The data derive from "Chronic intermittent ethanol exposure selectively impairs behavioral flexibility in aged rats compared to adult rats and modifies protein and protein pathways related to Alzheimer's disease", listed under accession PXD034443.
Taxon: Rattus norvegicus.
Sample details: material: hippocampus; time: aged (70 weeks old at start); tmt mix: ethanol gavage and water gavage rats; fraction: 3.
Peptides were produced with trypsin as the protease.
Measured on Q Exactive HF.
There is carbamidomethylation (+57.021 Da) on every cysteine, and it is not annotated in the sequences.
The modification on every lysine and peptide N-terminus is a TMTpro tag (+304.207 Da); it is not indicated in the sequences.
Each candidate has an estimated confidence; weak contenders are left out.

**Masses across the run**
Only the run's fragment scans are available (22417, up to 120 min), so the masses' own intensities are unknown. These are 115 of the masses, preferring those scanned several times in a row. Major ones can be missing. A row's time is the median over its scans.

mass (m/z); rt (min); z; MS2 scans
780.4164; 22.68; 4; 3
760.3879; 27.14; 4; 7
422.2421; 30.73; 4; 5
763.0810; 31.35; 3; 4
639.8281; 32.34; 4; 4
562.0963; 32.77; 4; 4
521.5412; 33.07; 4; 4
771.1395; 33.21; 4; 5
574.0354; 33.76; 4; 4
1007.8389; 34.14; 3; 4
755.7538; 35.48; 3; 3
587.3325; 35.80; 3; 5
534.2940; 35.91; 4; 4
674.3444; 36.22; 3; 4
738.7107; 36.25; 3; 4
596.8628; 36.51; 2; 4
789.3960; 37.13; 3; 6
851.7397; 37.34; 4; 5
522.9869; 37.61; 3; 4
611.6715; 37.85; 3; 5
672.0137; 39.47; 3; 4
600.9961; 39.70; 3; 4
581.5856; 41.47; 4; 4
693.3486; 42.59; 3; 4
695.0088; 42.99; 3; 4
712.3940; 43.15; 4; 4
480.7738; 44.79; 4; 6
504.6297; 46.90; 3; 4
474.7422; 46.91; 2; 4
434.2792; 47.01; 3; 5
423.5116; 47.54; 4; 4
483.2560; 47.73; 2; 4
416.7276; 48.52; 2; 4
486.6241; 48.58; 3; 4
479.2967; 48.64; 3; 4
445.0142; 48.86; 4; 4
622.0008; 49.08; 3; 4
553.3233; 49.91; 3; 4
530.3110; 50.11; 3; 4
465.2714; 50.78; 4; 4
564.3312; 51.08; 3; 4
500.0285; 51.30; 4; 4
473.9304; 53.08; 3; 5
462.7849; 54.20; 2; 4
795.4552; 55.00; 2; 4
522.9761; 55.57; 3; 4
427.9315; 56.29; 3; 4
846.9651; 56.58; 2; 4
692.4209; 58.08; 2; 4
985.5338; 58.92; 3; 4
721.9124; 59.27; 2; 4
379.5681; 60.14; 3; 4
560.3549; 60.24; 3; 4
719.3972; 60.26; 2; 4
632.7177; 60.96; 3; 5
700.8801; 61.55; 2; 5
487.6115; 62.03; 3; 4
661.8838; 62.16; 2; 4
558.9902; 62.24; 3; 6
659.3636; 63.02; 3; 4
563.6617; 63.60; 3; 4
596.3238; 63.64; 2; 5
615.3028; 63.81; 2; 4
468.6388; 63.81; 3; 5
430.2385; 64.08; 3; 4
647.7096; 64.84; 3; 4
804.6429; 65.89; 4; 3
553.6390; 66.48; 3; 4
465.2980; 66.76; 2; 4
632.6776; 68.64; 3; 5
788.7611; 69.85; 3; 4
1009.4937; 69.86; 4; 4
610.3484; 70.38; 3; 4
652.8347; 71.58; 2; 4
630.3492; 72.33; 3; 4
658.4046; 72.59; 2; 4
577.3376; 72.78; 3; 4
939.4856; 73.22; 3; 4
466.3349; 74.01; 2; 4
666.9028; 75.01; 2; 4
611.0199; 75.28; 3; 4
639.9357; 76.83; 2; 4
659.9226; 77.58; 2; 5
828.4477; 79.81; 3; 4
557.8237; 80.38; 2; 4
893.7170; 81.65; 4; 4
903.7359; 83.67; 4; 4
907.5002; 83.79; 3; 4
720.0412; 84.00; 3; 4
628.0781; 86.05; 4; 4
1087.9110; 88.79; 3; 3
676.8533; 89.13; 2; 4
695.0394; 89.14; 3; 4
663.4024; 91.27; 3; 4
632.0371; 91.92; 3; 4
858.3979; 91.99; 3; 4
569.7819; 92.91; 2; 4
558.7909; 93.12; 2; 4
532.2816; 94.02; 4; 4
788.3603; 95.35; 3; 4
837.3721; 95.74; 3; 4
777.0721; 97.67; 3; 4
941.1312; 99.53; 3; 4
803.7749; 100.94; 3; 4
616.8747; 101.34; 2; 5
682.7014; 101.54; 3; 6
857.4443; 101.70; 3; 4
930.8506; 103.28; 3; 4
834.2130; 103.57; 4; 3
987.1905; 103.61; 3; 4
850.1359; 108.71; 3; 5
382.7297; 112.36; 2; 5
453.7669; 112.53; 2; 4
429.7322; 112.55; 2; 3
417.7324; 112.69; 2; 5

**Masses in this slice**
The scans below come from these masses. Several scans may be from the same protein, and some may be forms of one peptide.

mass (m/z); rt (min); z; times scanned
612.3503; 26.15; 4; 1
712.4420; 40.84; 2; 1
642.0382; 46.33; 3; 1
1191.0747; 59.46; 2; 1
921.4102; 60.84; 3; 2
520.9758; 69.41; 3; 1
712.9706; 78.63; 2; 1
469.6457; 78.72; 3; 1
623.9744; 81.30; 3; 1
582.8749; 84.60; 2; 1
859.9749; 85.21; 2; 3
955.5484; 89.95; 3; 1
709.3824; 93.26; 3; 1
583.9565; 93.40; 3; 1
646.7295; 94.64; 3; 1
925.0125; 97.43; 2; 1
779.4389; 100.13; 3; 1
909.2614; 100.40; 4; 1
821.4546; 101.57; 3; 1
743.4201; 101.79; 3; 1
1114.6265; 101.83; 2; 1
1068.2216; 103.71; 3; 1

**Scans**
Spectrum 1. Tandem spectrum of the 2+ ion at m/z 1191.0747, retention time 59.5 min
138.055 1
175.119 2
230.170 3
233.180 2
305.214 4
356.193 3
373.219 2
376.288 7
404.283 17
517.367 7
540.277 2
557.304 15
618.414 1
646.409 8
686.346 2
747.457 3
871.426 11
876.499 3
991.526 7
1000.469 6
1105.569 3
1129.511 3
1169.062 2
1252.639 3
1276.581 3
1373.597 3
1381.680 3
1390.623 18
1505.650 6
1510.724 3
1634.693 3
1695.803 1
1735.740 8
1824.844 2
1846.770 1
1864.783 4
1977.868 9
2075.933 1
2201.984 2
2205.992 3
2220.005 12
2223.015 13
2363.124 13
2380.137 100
Assigned peaks: y12 = 1390.62, b1 = 404.28, y5 = 557.30, y8 = 871.43, y17 = 1977.87, y15 = 1735.74, b3 = 646.41, b6 = 991.53, a1 = 376.29, b2 = 517.37, y9 = 1000.47, y13 = 1505.65, tag ion = 305.21, y16 = 1864.78, y11 = 1276.58, b7 = 1105.57, y14 = 1634.69, b9 = 1381.68, y3-NH3 = 356.19, b5 = 876.50, y10 = 1129.51, b8 = 1252.64, b10 = 1510.72, y12-NH3 = 1373.60, b4 = 747.46, y5-NH3 = 540.28, b13 = 1824.84, y6 = 686.35, y1 = 175.12, y3 = 373.22, y16-H2O = 1846.77, b12 = 1695.80, a3 = 618.41
Proposed peptide: VLETEN(+0.98)NFEEGQEPSPTR
Reliability: 99%
Protein: Microtubule-actin cross-linking factor 1 (Macf1, D3ZHV2)

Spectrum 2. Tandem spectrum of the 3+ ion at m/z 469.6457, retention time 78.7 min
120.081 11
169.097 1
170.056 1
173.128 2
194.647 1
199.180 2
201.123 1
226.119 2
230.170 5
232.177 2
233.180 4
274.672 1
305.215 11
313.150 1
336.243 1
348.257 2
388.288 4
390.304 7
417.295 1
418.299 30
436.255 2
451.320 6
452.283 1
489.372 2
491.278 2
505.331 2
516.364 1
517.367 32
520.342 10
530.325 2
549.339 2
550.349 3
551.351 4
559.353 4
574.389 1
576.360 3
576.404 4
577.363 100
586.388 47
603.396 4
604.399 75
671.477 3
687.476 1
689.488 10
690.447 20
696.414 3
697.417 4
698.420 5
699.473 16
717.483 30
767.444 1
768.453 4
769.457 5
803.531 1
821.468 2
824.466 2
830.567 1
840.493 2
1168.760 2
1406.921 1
Assigned peaks: y3 = 577.36, b3 = 604.40, b3-H2O = 586.39, b2 = 517.37, b1 = 418.30, b4 = 717.48, y4 = 690.45, b4-H2O = 699.47, tag ion = 305.22, a4 = 689.49, y2 = 520.34, a1 = 390.30, y1 = 451.32, a3 = 576.40, y3-H2O = 559.35, int(SL-CO) = 173.13, a2 = 489.37, int(SL) = 201.12, b5 = 830.57, prec = 1406.92, y5 = 803.53
Proposed peptide: LVSLIGS(-18.01)K
Reliability: 90%
Protein: Proteasome subunit alpha type-1 (Psma1, P18420)

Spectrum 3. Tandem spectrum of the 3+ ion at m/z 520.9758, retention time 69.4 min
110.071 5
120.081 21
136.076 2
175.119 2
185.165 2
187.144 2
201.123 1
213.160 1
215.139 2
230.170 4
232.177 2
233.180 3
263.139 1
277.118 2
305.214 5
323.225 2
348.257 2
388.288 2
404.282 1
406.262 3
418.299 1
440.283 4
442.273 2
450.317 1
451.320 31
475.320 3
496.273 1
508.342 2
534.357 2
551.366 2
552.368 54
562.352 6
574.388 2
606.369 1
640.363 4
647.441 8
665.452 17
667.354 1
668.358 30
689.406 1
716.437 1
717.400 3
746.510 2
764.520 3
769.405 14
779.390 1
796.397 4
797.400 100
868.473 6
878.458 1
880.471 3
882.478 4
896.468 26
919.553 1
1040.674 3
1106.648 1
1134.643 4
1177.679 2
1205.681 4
Assigned peaks: b4 = 797.40, y2 = 552.37, y1 = 451.32, b3 = 668.36, b5 = 896.47, Imm-F = 120.08, y3 = 665.45, a4 = 769.41, y3-H2O = 647.44, a5 = 868.47, tag ion = 305.21, a3 = 640.36, b1 = 406.26, y4 = 764.52, int(VL-CO) = 185.17, int(LT) = 215.14, int(FE) = 277.12, int(LT-CO) = 187.14, y4-H2O = 746.51, y2-H2O = 534.36, b5-H2O = 878.46, b4-H2O = 779.39, int(VL) = 213.16
Proposed peptide: TDFEVLTK
Reliability: 99%
Protein: Dual specificity mitogen-activated protein kinase kinase 7 (Map2k7, Q4KSH7)

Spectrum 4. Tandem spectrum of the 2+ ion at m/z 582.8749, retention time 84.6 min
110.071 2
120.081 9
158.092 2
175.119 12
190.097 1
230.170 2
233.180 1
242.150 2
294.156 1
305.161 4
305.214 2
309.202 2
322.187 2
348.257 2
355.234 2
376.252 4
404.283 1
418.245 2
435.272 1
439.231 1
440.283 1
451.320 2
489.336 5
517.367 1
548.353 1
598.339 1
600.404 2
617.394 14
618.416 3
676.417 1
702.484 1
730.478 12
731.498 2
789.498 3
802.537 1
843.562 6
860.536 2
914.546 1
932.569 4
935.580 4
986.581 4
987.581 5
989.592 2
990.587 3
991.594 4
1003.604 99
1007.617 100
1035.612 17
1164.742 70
Assigned peaks: prec = 1164.74, b3 = 617.39, y1 = 175.12, b4 = 730.48, Imm-F = 120.08, b5 = 843.56, b2 = 489.34, b1 = 376.25, y2-NH3 = 305.16, y6 = 789.50, tag ion = 305.21, y2 = 322.19, a1 = 348.26, y1-NH3 = 158.09, y3-NH3 = 418.25, y3 = 435.27, y5 = 676.42, y4 = 548.35, a4 = 702.48
Proposed peptide: ALQLLFR
Reliability: 99%
Protein: Inositol 1,4,5-trisphosphate-gated calcium channel ITPR1 (Itpr1, P29994)

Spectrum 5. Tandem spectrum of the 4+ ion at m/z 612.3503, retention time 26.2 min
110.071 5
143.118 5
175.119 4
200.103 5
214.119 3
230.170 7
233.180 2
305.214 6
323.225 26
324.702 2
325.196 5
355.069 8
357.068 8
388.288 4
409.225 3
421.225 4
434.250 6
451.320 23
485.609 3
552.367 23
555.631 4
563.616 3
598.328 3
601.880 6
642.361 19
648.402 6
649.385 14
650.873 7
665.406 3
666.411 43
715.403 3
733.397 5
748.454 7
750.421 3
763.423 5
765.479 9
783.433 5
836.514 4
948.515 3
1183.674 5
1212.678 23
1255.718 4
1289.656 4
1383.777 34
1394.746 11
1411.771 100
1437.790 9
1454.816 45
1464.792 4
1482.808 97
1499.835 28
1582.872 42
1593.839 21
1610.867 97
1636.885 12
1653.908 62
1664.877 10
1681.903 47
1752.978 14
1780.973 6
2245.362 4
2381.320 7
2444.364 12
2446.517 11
Assigned peaks: b11 = 1411.77, b12 = 1482.81, b13 = 1610.87, a14 = 1653.91, b14 = 1681.90, a12 = 1454.82, y3 = 666.41, a13 = 1582.87, a11 = 1383.78, y1 = 451.32, y2 = 552.37, b9 = 1212.68, b13-NH3 = 1593.84, b10++ = 642.36, a15 = 1752.98, y3-NH3 = 649.39, b11-NH3 = 1394.75, b14-NH3 = 1664.88, y4 = 765.48, y4-NH3 = 748.45, y3-H2O = 648.40, tag ion = 305.21, b15 = 1780.97, int(AQ) = 200.10, y3-NH3++ = 325.20, b12-NH3++ = 733.40, b12-H2O = 1464.79, y5 = 836.51, b9-NH3++ = 598.33, int(VN) = 214.12, y3-H2O++ = 324.70
Proposed peptide: RRPGGPTGEAQAQAVNTK
Reliability: 99%
Protein: LLGL scribble cell polarity complex component 2 (Llgl2, A0A8I5Y153)

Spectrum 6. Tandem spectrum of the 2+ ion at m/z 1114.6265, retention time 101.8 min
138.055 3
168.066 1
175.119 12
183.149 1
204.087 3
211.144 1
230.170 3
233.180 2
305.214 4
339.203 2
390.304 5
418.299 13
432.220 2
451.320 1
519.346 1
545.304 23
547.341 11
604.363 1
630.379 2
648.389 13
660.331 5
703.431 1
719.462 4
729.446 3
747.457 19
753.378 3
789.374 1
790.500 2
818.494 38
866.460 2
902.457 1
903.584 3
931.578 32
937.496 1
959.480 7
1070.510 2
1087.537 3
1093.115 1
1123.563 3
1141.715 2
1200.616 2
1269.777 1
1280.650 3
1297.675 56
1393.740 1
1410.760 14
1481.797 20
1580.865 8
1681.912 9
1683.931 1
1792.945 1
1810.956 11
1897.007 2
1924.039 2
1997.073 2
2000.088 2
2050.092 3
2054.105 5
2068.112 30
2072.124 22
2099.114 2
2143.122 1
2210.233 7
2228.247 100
Assigned peaks: prec = 2228.25, y12 = 1297.68, b5 = 818.49, b6 = 931.58, y5 = 545.30, y14 = 1481.80, b4 = 747.46, y13 = 1410.76, b1 = 418.30, b3 = 648.39, y1 = 175.12, b2 = 547.34, y17 = 1810.96, y16 = 1681.91, y15 = 1580.87, y9 = 959.48, y6 = 660.33, a1 = 390.30, a4 = 719.46, tag ion = 305.21, b4-H2O = 729.45, y12-NH3 = 1280.65, y10 = 1087.54, a6 = 903.58, y4 = 432.22, y11 = 1200.62, b8 = 1141.72, b3-H2O = 630.38, a5 = 790.50, int(PLQ) = 339.20, y10-NH3 = 1070.51, y17-H2O = 1792.95, y8 = 902.46, y7 = 789.37, int(LP-CO) = 183.15, int(LP) = 211.14, y13-NH3 = 1393.74, b9 = 1269.78, a2 = 519.35
Proposed peptide: LETVALPLQGLEDLAADR
Reliability: 99%
Protein: Microtubule-actin cross-linking factor 1 (Macf1, D3ZHV2)

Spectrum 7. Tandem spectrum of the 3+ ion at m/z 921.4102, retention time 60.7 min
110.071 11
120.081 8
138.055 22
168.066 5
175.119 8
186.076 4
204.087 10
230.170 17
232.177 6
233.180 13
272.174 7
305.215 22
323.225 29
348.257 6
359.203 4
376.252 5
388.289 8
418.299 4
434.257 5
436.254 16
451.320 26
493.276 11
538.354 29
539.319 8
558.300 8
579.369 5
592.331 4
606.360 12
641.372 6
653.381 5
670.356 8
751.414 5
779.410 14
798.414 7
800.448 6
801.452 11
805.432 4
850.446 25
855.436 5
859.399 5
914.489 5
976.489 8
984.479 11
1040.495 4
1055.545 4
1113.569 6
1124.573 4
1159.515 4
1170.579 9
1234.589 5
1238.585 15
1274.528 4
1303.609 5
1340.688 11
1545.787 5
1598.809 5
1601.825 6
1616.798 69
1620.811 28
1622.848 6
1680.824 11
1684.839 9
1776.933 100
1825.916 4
Assigned peaks: tag ion = 305.22, b6 = 984.48, y1 = 175.12, b3 = 670.36, b2 = 539.32, Imm-F = 120.08, y6 = 558.30, b4 = 798.41, y2 = 272.17, a1 = 348.26, b1 = 376.25, y9 = 859.40, b5 = 855.44, y3 = 359.20, y13 = 1274.53
Proposed peptide: AYMQGEVEFEDGENGEDGAASPR
Reliability: 90%
Protein: Inositol 1,4,5-trisphosphate-gated calcium channel ITPR1 (Itpr1, P29994)

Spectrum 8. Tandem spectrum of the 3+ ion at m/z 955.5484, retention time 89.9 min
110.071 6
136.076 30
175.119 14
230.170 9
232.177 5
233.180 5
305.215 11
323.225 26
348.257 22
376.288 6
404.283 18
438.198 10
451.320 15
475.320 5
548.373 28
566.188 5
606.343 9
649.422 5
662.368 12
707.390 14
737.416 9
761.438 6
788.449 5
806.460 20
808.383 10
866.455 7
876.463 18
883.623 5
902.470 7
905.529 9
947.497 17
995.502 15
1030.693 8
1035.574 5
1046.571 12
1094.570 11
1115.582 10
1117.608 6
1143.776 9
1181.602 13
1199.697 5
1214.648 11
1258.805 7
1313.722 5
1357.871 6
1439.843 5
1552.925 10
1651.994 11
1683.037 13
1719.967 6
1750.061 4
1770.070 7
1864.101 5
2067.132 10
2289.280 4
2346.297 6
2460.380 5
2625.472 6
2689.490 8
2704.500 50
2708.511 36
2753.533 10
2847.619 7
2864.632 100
Assigned peaks: b1 = 404.28, b6 = 995.50, y1 = 451.32, b8 = 1181.60, y9 = 1683.04, b7 = 1094.57, tag ion = 305.22, y4 = 1143.78, b4 = 737.42, y3 = 1030.69, y5 = 1258.81, y10 = 1770.07, b5 = 866.46, y6 = 1357.87, a1 = 376.29, y2 = 883.62, b2 = 475.32
Proposed peptide: VAFDEEVSPEVVDIFKK via the M+1 peak
Reliability: 99%
Protein: SET binding factor 2 (Sbf2, A0A8I6A009)

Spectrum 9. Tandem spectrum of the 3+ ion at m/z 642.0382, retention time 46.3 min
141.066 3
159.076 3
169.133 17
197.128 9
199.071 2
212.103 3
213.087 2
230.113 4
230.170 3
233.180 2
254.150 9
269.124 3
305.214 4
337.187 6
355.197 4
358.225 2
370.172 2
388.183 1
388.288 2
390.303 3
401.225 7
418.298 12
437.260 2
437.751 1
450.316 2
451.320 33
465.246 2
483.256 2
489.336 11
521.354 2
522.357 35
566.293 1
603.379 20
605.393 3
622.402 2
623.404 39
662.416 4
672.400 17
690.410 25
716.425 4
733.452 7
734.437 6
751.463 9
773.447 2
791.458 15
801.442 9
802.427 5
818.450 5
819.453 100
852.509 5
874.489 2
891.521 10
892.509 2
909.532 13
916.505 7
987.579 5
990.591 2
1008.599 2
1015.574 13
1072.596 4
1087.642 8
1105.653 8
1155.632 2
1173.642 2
Assigned peaks: b5 = 819.45, y3 = 623.40, y2 = 522.36, y1 = 451.32, b4 = 690.41, b3 = 603.38, int(PV-CO) = 169.13, b4-H2O = 672.40, a5 = 791.46, b7 = 1015.57, y6 = 909.53, b1 = 418.30, b2 = 489.34, y6-H2O = 891.52, b5-H2O = 801.44, int(PV) = 197.13, y4 = 751.46, int(PVG) = 254.15, y8-H2O = 1087.64, y8 = 1105.65, b6 = 916.51, y4-H2O = 733.45, y4-NH3 = 734.44, b5-NH3 = 802.43, a7 = 987.58, y5 = 852.51, tag ion = 305.21, b8 = 1072.60, a4 = 662.42, int(PVGT) = 355.20, int(TQ) = 230.11, int(TQ-H2O) = 212.10, a1 = 390.30, int(GT-H2O) = 141.07, int(GT) = 159.08, y3-H2O = 605.39, int(PVGTQ) = 483.26, y7-H2O = 990.59, y7 = 1008.60, y6-NH3 = 892.51, b9-H2O = 1155.63, b9 = 1173.64, int(GTQT) = 388.18
Proposed peptide: LANSEPVGTQTAK
Reliability: 99%
Protein: Microtubule-actin cross-linking factor 1 (Macf1, D3ZHV2)

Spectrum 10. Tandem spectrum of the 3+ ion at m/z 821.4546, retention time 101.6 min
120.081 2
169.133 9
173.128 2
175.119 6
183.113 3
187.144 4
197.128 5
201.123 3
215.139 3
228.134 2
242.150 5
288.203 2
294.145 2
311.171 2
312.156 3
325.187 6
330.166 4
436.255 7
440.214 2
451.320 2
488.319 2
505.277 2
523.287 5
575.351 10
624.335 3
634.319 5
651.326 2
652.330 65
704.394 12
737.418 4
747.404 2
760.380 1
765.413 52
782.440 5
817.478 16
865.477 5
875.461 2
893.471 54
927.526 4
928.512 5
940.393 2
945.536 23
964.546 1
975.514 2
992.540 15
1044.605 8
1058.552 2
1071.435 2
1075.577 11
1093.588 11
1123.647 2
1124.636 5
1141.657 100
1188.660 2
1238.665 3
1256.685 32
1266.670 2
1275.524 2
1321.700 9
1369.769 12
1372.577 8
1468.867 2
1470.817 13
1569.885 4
Assigned peaks: y10 = 1141.66, b3 = 652.33, b5 = 893.47, b4 = 765.41, y11 = 1256.69, y8 = 945.54, y7 = 817.48, b6 = 992.54, y13 = 1470.82, y6 = 704.39, y12 = 1369.77, b7-H2O = 1075.58, b7 = 1093.59, y5 = 575.35, b9 = 1321.70, int(PV-CO) = 169.13, y9 = 1044.61, b1 = 436.26, int(PVQ) = 325.19, y1 = 175.12, a5 = 865.48, int(LQ) = 242.15, b3-H2O = 634.32, b2 = 523.29, y8-NH3 = 928.51, int(PV) = 197.13, y10-NH3 = 1124.64, y8-H2O = 927.53, int(TL-CO) = 187.14, int(SEL) = 330.17, y14 = 1569.89, a4 = 737.42, int(VT) = 201.12, int(VT-H2O) = 183.11, int(DPV) = 312.16, a3 = 624.34, y11-H2O = 1238.67, int(TL) = 215.14, y4 = 488.32, b8-H2O = 1188.66, int(DPVQ) = 440.21, int(QV) = 228.13, y2 = 288.20, b2-H2O = 505.28, b4-H2O = 747.40, y10-H2O = 1123.65, b6-NH3 = 975.51, int(VT-CO) = 173.13, b5-H2O = 875.46, a6 = 964.55
Proposed peptide: MSELQVTLDPVQLESSLLR
Reliability: 99%
Protein: Microtubule-actin cross-linking factor 1 (Macf1, D3ZHV2)

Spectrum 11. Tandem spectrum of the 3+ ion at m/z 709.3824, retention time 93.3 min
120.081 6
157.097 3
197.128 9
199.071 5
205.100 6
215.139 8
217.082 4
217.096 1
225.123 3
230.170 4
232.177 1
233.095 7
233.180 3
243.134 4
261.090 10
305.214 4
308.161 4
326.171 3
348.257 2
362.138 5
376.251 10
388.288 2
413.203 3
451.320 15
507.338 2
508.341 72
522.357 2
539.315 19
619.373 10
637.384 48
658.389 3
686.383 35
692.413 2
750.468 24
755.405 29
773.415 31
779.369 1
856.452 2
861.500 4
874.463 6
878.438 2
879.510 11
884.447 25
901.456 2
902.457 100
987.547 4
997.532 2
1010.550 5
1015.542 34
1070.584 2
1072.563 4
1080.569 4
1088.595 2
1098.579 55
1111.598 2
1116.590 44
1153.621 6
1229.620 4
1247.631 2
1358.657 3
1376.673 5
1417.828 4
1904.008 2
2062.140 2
Assigned peaks: b5 = 902.46, y2 = 508.34, b7-H2O = 1098.58, y3 = 637.38, b7 = 1116.59, b3 = 686.38, b6 = 1015.54, b4 = 773.42, b4-H2O = 755.41, b5-H2O = 884.45, y4 = 750.47, b2 = 539.32, y1 = 451.32, y5 = 879.51, y3-H2O = 619.37, b1 = 376.25, int(ME) = 261.09, int(LT-H2O) = 197.13, int(LT) = 215.14, int(TM) = 233.10, Imm-F = 120.08, a5 = 874.46, int(TM-CO) = 205.10, b9 = 1376.67, int(TME) = 362.14, int(SE-H2O) = 199.07, y6 = 1010.55, tag ion = 305.21, int(EL) = 243.13, b8-H2O = 1229.62, y5-H2O = 861.50, a6 = 987.55, int(SE) = 217.08, int(EL-H2O) = 225.12, a3 = 658.39, b9-H2O = 1358.66, a1 = 348.26, a7 = 1088.60, y7 = 1111.60, b6-H2O = 997.53, b8 = 1247.63
Proposed peptide: AYFSELTMELEGK
Reliability: 99%
Protein: Microtubule-actin cross-linking factor 1 (Macf1, D3ZHV2)

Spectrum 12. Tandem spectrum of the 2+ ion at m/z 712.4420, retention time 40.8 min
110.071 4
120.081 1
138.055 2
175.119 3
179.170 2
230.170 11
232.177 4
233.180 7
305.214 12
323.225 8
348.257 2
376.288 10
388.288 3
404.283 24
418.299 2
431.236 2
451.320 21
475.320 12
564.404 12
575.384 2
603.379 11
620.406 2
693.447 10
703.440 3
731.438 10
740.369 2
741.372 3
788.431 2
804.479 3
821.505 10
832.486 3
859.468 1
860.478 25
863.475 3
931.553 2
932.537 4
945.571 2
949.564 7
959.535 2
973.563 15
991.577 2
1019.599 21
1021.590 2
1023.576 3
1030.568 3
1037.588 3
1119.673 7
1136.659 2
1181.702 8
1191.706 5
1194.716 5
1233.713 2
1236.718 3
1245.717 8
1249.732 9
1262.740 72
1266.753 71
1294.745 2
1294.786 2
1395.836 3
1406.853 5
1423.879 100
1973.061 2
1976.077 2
Assigned peaks: prec = 1423.88, b5 = 860.48, b1 = 404.28, y1 = 451.32, b6 = 973.56, tag ion = 305.21, y2 = 564.40, b2 = 475.32, b3 = 603.38, a1 = 376.29, y4 = 821.51, b4 = 731.44, y3 = 693.45, y5 = 949.56, y5-NH3 = 932.54, y4-NH3 = 804.48, prec-H2O++ = 703.44, a5 = 832.49, a3 = 575.38, y5-H2O = 931.55, a6 = 945.57
Proposed peptide: VAQQEIK
Reliability: 99%
Protein: Inositol 1,4,5-trisphosphate-gated calcium channel ITPR1 (Itpr1, P29994)

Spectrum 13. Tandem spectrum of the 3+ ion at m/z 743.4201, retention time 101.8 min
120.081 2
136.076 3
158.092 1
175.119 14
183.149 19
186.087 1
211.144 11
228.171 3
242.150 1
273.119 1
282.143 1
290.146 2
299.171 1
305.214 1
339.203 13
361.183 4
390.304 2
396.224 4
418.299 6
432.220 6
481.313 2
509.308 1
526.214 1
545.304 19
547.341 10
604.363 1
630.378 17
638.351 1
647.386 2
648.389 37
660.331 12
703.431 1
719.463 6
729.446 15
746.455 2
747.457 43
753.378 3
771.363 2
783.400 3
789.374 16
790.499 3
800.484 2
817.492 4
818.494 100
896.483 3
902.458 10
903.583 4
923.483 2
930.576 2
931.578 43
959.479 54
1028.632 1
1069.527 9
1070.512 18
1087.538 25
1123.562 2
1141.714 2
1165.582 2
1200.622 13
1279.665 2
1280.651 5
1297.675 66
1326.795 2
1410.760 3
Same neutral mass as scan 6, in a different charge state and at about the same time. Shared peaks include scan 6's y6, y7, y8, y9, y10, y11, y12 and y13.
Assigned peaks: b5 = 818.49, y12 = 1297.68, y9 = 959.48, b4 = 747.46, b6 = 931.58, b3 = 648.39, y10 = 1087.54, y5 = 545.30, int(LP-CO) = 183.15, y10-NH3 = 1070.51, b3-H2O = 630.38, y7 = 789.37, b4-H2O = 729.45, y1 = 175.12, y11 = 1200.62, int(PLQ) = 339.20, y6 = 660.33, int(LP) = 211.14, b2 = 547.34, y8 = 902.46, y10-H2O = 1069.53, b1 = 418.30, a4 = 719.46, y4 = 432.22, y12-NH3 = 1280.65, a6 = 903.58, int(PLQG) = 396.22, y3 = 361.18, y13 = 1410.76, a5 = 790.50, b10 = 1326.80, b5-H2O = 800.48, y7-H2O = 771.36, y2 = 290.15, b8 = 1141.71, a1 = 390.30, y12-H2O = 1279.67, int(LQ) = 242.15, tag ion = 305.21, int(QG) = 186.09, int(LQG) = 299.17, b7 = 1028.63, y1-NH3 = 158.09, int(PLQGL) = 509.31, int(PLQGLE) = 638.35, y2-NH3 = 273.12
Proposed peptide: LETVALPLQGLEDLAADR
Reliability: 99%
Protein: Microtubule-actin cross-linking factor 1 (Macf1, D3ZHV2)

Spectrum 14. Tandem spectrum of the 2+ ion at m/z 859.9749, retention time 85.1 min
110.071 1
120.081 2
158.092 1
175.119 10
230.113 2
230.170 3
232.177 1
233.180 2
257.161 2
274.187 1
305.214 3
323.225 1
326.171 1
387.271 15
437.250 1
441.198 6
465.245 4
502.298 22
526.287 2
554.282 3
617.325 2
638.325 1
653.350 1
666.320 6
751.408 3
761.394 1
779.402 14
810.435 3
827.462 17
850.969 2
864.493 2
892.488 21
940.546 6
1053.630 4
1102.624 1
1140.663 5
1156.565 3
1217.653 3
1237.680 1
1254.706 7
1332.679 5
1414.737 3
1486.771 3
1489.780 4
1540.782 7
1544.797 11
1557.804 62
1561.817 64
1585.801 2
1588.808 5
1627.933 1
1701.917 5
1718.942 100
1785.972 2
Assigned peaks: prec = 1718.94, y4 = 502.30, b5 = 892.49, y7 = 827.46, y3 = 387.27, b4 = 779.40, y1 = 175.12, y11 = 1254.71, y8 = 940.55, b3 = 666.32, int(PLDD) = 441.20, b9 = 1332.68, y10 = 1140.66, b1 = 465.25, y9 = 1053.63, b8 = 1217.65, a4 = 751.41, y7-NH3 = 810.44, int(PLDDI) = 554.28, tag ion = 305.21, y5 = 617.33, y2-NH3 = 257.16, a5 = 864.49, prec-H2O++ = 850.97, a3 = 638.33, a1 = 437.25, y2 = 274.19, y11-NH3 = 1237.68, int(PLD) = 326.17, b4-H2O = 761.39, b7 = 1102.62, y1-NH3 = 158.09, int(PLDDIV) = 653.35
Proposed peptide: CNSLLPLDDIVR
Reliability: 99%
Protein: Inositol 1,4,5-trisphosphate-gated calcium channel ITPR1 (Itpr1, P29994) (or a close relative)

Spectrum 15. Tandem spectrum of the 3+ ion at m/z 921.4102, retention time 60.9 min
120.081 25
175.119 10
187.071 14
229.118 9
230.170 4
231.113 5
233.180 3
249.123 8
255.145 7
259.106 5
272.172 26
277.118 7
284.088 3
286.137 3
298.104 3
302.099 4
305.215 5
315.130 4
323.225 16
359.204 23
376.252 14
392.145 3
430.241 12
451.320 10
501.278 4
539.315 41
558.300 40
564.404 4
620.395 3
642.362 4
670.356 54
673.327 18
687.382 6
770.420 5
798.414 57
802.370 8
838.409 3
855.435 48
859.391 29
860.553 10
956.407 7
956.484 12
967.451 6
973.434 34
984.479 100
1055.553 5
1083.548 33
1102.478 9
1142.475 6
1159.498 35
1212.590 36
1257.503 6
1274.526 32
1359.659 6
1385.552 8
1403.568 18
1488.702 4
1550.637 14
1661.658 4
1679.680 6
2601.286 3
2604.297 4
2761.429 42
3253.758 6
The same precursor as scan 7 and at about the same time. The peaks in common include scan 7's b5, b6, y1, y2, y3, y6, y9 and y13.
Assigned peaks: b6 = 984.48, b4 = 798.41, b3 = 670.36, b5 = 855.44, b2 = 539.32, y6 = 558.30, b8 = 1212.59, y12 = 1159.50, y10 = 973.43, b7 = 1083.55, y13 = 1274.53, y9 = 859.39, y2 = 272.17, Imm-F = 120.08, y3 = 359.20, y7 = 673.33, y14 = 1403.57, b1 = 376.25, y15 = 1550.64, int(GE) = 187.07, y4 = 430.24, a6 = 956.48, y1 = 175.12, int(EV) = 229.12, y11 = 1102.48, y14-H2O = 1385.55, y8 = 802.37, int(EF-CO) = 249.12, int(EF) = 277.12, y10-NH3 = 956.41, y2-NH3 = 255.15, y16 = 1679.68, y13-NH3 = 1257.50, b9 = 1359.66, y12-NH3 = 1142.48, b6-NH3 = 967.45, int(EF-H2O) = 259.11, tag ion = 305.22, a4 = 770.42, a7 = 1055.55, int(QGE) = 315.13, a3 = 642.36, y5 = 501.28, y16-H2O = 1661.66, b10 = 1488.70, int(EDG) = 302.10, int(GEV) = 286.14, int(FED) = 392.15, b5-NH3 = 838.41, int(EDG-H2O) = 284.09
Proposed peptide: AYMQGEVEFEDGENGEDGAASPR
Reliability: 99%
Protein: Inositol 1,4,5-trisphosphate-gated calcium channel ITPR1 (Itpr1, P29994)

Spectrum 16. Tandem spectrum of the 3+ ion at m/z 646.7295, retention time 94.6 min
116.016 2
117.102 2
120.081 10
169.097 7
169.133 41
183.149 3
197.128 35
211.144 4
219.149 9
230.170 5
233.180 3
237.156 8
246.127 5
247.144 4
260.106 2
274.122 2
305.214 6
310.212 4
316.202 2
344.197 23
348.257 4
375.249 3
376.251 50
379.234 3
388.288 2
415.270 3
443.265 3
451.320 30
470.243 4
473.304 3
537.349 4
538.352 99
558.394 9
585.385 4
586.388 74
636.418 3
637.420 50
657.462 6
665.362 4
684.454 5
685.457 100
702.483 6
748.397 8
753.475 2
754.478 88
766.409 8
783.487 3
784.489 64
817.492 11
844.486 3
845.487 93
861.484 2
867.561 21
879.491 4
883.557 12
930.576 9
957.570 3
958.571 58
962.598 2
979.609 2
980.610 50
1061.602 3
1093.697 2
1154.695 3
Assigned peaks: b4 = 685.46, y2 = 538.35, b5 = 845.49, b3 = 586.39, y4 = 784.49, b6 = 958.57, y3 = 637.42, y6 = 980.61, b1 = 376.25, int(PV-CO) = 169.13, int(PV) = 197.13, y1 = 451.32, int(PVF) = 344.20, y5 = 883.56, a5 = 817.49, Imm-F = 120.08, int(VF-CO) = 219.15, a6 = 930.58, a3 = 558.39, a4 = 657.46, tag ion = 305.21, int(CL-CO) = 246.13, int(PL) = 211.14, int(VF) = 247.14, a1 = 348.26, int(PLVC) = 470.24, y3-H2O++ = 310.21, b8 = 1154.70, int(PVFV) = 443.27, b2 = 473.30, int(PL-CO) = 183.15, int(VC) = 260.11, int(CL) = 274.12, y7 = 1093.70, y6-H2O = 962.60
Proposed peptide: APLVCLPVFVSK
Reliability: 99%
Protein: Ester hydrolase C11orf54 homolog (Q5U2Q3)

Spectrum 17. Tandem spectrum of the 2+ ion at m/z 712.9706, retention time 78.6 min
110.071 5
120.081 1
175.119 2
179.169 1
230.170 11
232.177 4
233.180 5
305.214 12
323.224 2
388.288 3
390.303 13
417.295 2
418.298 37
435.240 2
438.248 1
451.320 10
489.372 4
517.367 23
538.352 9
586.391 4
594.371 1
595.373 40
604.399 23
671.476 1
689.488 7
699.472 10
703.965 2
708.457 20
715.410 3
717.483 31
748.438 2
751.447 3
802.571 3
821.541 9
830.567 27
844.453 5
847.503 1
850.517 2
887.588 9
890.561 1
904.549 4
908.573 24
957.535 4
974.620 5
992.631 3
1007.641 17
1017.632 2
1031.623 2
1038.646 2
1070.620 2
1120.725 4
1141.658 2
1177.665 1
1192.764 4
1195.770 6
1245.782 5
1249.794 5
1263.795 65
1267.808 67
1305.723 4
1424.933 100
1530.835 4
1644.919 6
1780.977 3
Relative to scan 2, this peptide measures about 18.01 Da heavier. The peaks in common include scan 2's b1, b2, b3, b4, b5 and y1. Shifted by that mass: scan 2's y2 to 538.35, y3 to 595.37, y4 to 708.46, y5 to 821.54.
Assigned peaks: prec = 1424.93, y3 = 595.37, b1 = 418.30, b4 = 717.48, b5 = 830.57, y6 = 908.57, b3 = 604.40, b2 = 517.37, y4 = 708.46, y7 = 1007.64, a1 = 390.30, tag ion = 305.21, b4-H2O = 699.47, y1 = 451.32, y5 = 821.54, y2 = 538.35, b6 = 887.59, a4 = 689.49, b7 = 974.62, b3-H2O = 586.39, a2 = 489.37, a5 = 802.57, prec-H2O++ = 703.97, y6-H2O = 890.56
Proposed peptide: LVSLIGSK
Reliability: 99%
Protein: Proteasome subunit alpha type-1 (Psma1, P18420)

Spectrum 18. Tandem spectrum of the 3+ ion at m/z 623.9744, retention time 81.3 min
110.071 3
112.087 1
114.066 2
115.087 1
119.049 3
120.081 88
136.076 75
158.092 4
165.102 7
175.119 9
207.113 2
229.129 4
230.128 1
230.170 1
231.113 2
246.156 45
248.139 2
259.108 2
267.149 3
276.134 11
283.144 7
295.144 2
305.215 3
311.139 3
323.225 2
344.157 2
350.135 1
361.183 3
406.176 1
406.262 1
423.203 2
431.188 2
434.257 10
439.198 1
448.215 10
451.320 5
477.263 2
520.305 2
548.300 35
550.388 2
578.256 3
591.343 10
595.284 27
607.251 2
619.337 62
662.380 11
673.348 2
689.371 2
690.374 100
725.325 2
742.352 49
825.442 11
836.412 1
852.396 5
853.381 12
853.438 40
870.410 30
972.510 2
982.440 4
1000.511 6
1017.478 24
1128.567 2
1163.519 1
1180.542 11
Assigned peaks: b4 = 690.37, Imm-F = 120.08, Imm-Y = 136.08, b3 = 619.34, y6 = 742.35, y2 = 246.16, b5 = 853.44, b2 = 548.30, y7 = 870.41, y5 = 595.28, y8 = 1017.48, y7-NH3 = 853.38, a5 = 825.44, int(FQ) = 276.13, y9 = 1180.54, a4 = 662.38, a3 = 591.34, y4 = 448.22, b1 = 434.26, y1 = 175.12, int(YF-CO) = 283.14, b6 = 1000.51, y7-H2O = 852.40, y1-NH3 = 158.09, y2-NH3 = 229.13, int(FF-CO) = 267.15, y3 = 361.18, tag ion = 305.22, y5-NH3 = 578.26, int(YF) = 311.14, y4-NH3 = 431.19, int(FQ-CO) = 248.14, a6 = 972.51, int(FQF) = 423.20, y6-NH3 = 725.33, a2 = 520.31, b4-NH3 = 673.35, b7 = 1128.57, int(FF) = 295.14, y3-NH3 = 344.16, int(FSD) = 350.14, y9-NH3 = 1163.52, int(YFQ) = 439.20, Imm-R-NH3 = 112.09, a1 = 406.26, b5-NH3 = 836.41
Proposed peptide: ENAAYFQFFSDAR
Reliability: 99%
Protein: Microtubule-actin cross-linking factor 1 (Macf1, D3ZHV2)

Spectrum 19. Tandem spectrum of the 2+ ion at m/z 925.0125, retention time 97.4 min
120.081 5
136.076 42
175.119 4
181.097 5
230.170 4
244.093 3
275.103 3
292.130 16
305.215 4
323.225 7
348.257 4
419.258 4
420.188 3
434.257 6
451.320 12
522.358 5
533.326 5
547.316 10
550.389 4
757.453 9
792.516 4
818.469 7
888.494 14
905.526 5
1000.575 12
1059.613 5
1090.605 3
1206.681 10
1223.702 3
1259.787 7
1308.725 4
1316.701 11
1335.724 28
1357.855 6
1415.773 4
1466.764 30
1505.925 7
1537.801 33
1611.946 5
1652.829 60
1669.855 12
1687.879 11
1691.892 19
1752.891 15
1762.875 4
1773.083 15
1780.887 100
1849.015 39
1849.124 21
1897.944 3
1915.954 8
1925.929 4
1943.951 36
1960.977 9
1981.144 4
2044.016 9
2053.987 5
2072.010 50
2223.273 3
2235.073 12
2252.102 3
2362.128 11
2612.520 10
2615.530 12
Assigned peaks: prec = 1849.02, y11 = 1316.70, b1 = 434.26, Imm-F = 120.08, b2 = 533.33, y12 = 1415.77, tag ion = 305.22, y1 = 175.12, y9 = 1090.61
Proposed peptide: EVPEGWLIFVAER
Reliability: 90%
Protein: Collagen alpha-1(XVIII) chain (Col18a1, A0A8I6GLR1)

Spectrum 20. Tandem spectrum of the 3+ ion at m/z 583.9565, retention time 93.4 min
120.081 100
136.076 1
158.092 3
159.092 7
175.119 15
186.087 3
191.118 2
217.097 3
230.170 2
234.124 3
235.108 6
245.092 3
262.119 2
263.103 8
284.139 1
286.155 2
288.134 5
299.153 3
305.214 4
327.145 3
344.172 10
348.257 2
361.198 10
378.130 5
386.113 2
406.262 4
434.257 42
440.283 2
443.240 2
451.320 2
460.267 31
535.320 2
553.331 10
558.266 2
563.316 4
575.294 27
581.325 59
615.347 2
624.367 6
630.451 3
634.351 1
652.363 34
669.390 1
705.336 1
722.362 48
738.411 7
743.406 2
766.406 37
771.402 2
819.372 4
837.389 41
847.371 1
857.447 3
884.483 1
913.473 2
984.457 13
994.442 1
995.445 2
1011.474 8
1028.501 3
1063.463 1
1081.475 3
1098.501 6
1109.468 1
Assigned peaks: Imm-F = 120.08, b2 = 581.33, y5 = 722.36, b1 = 434.26, y6 = 837.39, b4 = 766.41, b3 = 652.36, y3 = 460.27, y4 = 575.29, y1 = 175.12, y7 = 984.46, y2 = 361.20, y2-NH3 = 344.17, a2 = 553.33, b6-NH3 = 1011.47, int(FD) = 263.10, Imm-W = 159.09, a4 = 738.41, y8 = 1098.50, int(FD-CO) = 235.11, a3 = 624.37, int(DFD) = 378.13, a1 = 406.26, b2-H2O = 563.32, y6-H2O = 819.37, tag ion = 305.21, int(NF-CO) = 234.12, b6 = 1028.50, y8-NH3 = 1081.48, y1-NH3 = 158.09, int(AN) = 186.09, int(NF) = 262.12, b5 = 913.47, int(VW) = 286.16, y4-NH3 = 558.27, y3-NH3 = 443.24, y5-NH3 = 705.34, b3-H2O = 634.35
Proposed peptide: EFANFDFDVWR
Reliability: 99%
Protein: Microtubule-actin cross-linking factor 1 (Macf1, D3ZHV2)

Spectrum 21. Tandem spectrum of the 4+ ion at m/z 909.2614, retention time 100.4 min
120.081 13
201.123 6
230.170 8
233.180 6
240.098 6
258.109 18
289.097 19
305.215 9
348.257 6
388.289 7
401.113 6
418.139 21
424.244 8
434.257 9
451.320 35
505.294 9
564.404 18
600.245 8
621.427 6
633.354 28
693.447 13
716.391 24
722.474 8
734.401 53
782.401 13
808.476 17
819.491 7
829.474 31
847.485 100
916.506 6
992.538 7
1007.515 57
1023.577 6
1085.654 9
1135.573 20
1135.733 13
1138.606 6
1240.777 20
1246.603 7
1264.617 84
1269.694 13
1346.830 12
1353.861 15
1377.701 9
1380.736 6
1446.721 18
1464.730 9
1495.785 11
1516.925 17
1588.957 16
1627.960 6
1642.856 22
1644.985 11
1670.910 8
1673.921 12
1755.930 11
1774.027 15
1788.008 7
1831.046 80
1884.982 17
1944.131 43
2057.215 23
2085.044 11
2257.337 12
Assigned peaks: b5 = 847.49, b8 = 1264.62, y10 = 1831.05, b6 = 1007.52, b4 = 734.40, y11 = 1944.13, y1 = 451.32, b5-H2O = 829.47, b3 = 633.35, b4-H2O = 716.39, y12 = 2057.22, int(CQE) = 418.14, y5 = 1240.78, b7 = 1135.57, int(CQ) = 289.10, b10-H2O = 1446.72, int(QE) = 258.11, y2 = 564.40, y4 = 808.48, y7 = 1516.93, y9 = 1774.03, y6 = 1353.86, y3 = 693.45, y14 = 2257.34, y8 = 1644.99, b1 = 434.26, y13++ = 1085.65, b2 = 505.29, b9 = 1377.70, b10 = 1464.73, tag ion = 305.22, b8-H2O = 1246.60, a5 = 819.49, int(LS) = 201.12, y8-NH3 = 1627.96, int(QE-H2O) = 240.10
Proposed peptide: EAQTLCQELSLLIGEQYLKDELK
Reliability: 99%
Protein: Microtubule-actin cross-linking factor 1 (Macf1, D3ZHV2)
Probably mixed in: QFAPIHAEAPEFIEMSVEQEILVTGIK [z=4] - y3 = 621.43, y4 = 722.47, b9 = 1269.69, b11 = 1495.79, b12 = 1642.86, b13 = 1755.93, b14 = 1884.98

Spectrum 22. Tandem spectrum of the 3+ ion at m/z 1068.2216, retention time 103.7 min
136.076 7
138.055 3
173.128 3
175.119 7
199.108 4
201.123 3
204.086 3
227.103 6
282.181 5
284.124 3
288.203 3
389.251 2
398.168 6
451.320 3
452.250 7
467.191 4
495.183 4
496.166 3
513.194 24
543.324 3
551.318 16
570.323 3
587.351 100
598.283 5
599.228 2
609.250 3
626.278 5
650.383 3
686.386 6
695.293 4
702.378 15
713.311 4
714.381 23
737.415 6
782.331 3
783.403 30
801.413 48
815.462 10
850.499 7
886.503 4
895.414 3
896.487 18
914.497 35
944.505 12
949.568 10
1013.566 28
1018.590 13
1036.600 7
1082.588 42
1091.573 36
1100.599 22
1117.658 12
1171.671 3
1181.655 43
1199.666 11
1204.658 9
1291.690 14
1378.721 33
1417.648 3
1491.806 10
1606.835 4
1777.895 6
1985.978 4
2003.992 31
Assigned peaks: y5 = 587.35, b4 = 801.41, b8-H2O = 1181.66, b7-H2O = 1082.59, y9 = 1091.57, b5 = 914.50, y12 = 1378.72, y18 = 2003.99, b4-H2O = 783.40, b6 = 1013.57, int(PEGND) = 513.19, b3 = 714.38, b7 = 1100.60, b5-H2O = 896.49, b2 = 551.32, y6 = 702.38, y11 = 1291.69, y8 = 944.51, b8 = 1199.67, b6-CH4SO = 949.57, y13 = 1491.81, y7 = 815.46, y10 = 1204.66, b7-CH4SO = 1036.60, b1 = 452.25, b5-CH4SO = 850.50, y1 = 175.12, Imm-Y = 136.08, int(PE) = 227.10, a3 = 686.39, b4-CH4SO = 737.42, int(PEGN) = 398.17, y16 = 1777.90, int(PEGNDI) = 626.28, y18-H2O = 1985.98, y14 = 1606.84, a5 = 886.50, int(PT) = 199.11, y5-NH3 = 570.32, int(PEG) = 284.12, b3-CH4SO = 650.38, int(SL) = 201.12, a8 = 1171.67, y2 = 288.20, int(SL-CO) = 173.13, y3 = 389.25
Proposed peptide: M(+15.99)VYSLVSVPEGNDISSIFELDPTTLR
Reliability: 99%
Protein: Inositol 1,4,5-trisphosphate-gated calcium channel ITPR1 (Itpr1, P29994)

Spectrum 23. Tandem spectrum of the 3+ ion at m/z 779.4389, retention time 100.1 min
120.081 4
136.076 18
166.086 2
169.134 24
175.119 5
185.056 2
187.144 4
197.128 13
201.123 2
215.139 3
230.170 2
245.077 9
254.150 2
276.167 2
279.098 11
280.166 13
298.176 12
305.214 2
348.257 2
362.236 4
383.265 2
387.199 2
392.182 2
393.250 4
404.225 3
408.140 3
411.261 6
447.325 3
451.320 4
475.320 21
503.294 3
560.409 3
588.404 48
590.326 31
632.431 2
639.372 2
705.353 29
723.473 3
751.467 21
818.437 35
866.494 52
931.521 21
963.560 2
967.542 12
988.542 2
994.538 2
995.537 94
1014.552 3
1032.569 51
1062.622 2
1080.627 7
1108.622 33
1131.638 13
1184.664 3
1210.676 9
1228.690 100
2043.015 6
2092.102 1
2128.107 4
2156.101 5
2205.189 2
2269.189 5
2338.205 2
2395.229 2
Assigned peaks: y11 = 1228.69, b6 = 995.54, b5 = 866.49, y9 = 1032.57, b3 = 588.40, y7 = 818.44, b7 = 1108.62, y5 = 590.33, y6 = 705.35, int(PV-CO) = 169.13, b4 = 751.47, y8 = 931.52, b2 = 475.32, Imm-Y = 136.08, int(PVT-H2O) = 280.17, int(PV) = 197.13, y10 = 1131.64, int(PVT) = 298.18, a6 = 967.54, int(YD) = 279.10, y11-H2O = 1210.68, int(DE) = 245.08, a7 = 1080.63, int(IPVT) = 411.26, y1 = 175.12, b1 = 362.24, int(TL-CO) = 187.14, int(TL) = 215.14, int(YDE) = 408.14, y3 = 404.23, y9-H2O = 1014.55, y4 = 503.29, a3 = 560.41, a4 = 723.47, a2 = 447.33, y2 = 276.17, int(LYD) = 392.18, tag ion = 305.21, int(PVTLID) = 639.37, int(VT) = 201.12, y3-NH3 = 387.20
Proposed peptide: GLLYDEIPVTLIDSVQTR
Reliability: 99%
Protein: FERM and PDZ domain-containing protein 4 (Frmpd3, A0A8I5ZZJ0)

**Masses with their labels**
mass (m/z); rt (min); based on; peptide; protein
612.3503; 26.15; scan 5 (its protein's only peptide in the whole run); RRPGGPTGEAQAQAVNTK; Llgl2 (rests on one peptide)
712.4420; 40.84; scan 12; VAQQEIK; Itpr1
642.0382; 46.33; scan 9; LANSEPVGTQTAK; Macf1
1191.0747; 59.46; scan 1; VLETEN(+0.98)NFEEGQEPSPTR; Macf1
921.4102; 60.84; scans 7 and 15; AYMQGEVEFEDGENGEDGAASPR; Itpr1
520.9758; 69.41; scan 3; TDFEVLTK; Map2k7
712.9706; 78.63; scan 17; LVSLIGSK; Psma1
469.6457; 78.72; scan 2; LVSLIGS(-18.01)K; Psma1
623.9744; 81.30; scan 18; ENAAYFQFFSDAR; Macf1
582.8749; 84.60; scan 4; ALQLLFR; Itpr1
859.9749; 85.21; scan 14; CNSLLPLDDIVR; Itpr1 (or a close relative)
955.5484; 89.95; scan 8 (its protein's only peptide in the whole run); VAFDEEVSPEVVDIFKK via the M+1 peak; Sbf2 (rests on one peptide)
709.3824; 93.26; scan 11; AYFSELTMELEGK; Macf1
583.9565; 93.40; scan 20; EFANFDFDVWR; Macf1
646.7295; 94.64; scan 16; APLVCLPVFVSK; Ester hydrolase C11orf54 homolog (Q5U2Q3)
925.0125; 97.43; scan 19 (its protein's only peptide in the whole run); EVPEGWLIFVAER; Col18a1 (rests on one peptide)
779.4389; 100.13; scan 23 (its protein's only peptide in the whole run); GLLYDEIPVTLIDSVQTR; Frmpd3 (rests on one peptide)
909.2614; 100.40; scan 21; EAQTLCQELSLLIGEQYLKDELK; Macf1
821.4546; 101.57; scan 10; MSELQVTLDPVQLESSLLR; Macf1
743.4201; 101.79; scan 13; LETVALPLQGLEDLAADR; Macf1
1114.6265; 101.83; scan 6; LETVALPLQGLEDLAADR; Macf1
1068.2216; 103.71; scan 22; M(+15.99)VYSLVSVPEGNDISSIFELDPTTLR; Itpr1

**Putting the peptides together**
- Scans 1, 6, 9, 10, 11, 13, 18, 20 and 21: 8 peptides of Microtubule-actin cross-linking factor 1 (Macf1, D3ZHV2). These scans cover residues 720-732, 784-796, 1882-1899, 2680-2702, 2705-2722, 2864-2882, 3409-3421 and 5064-5074 of its 5430 residues.
- Scans 4, 7, 12, 14, 15 and 22: 5 peptides of Inositol 1,4,5-trisphosphate-gated calcium channel ITPR1 (Itpr1, P29994). These scans cover residues 351-376, 1079-1085, 1397-1408, 1866-1872 and 2128-2150 of its 2750 residues. 1 of the peptides could also come from a close relative.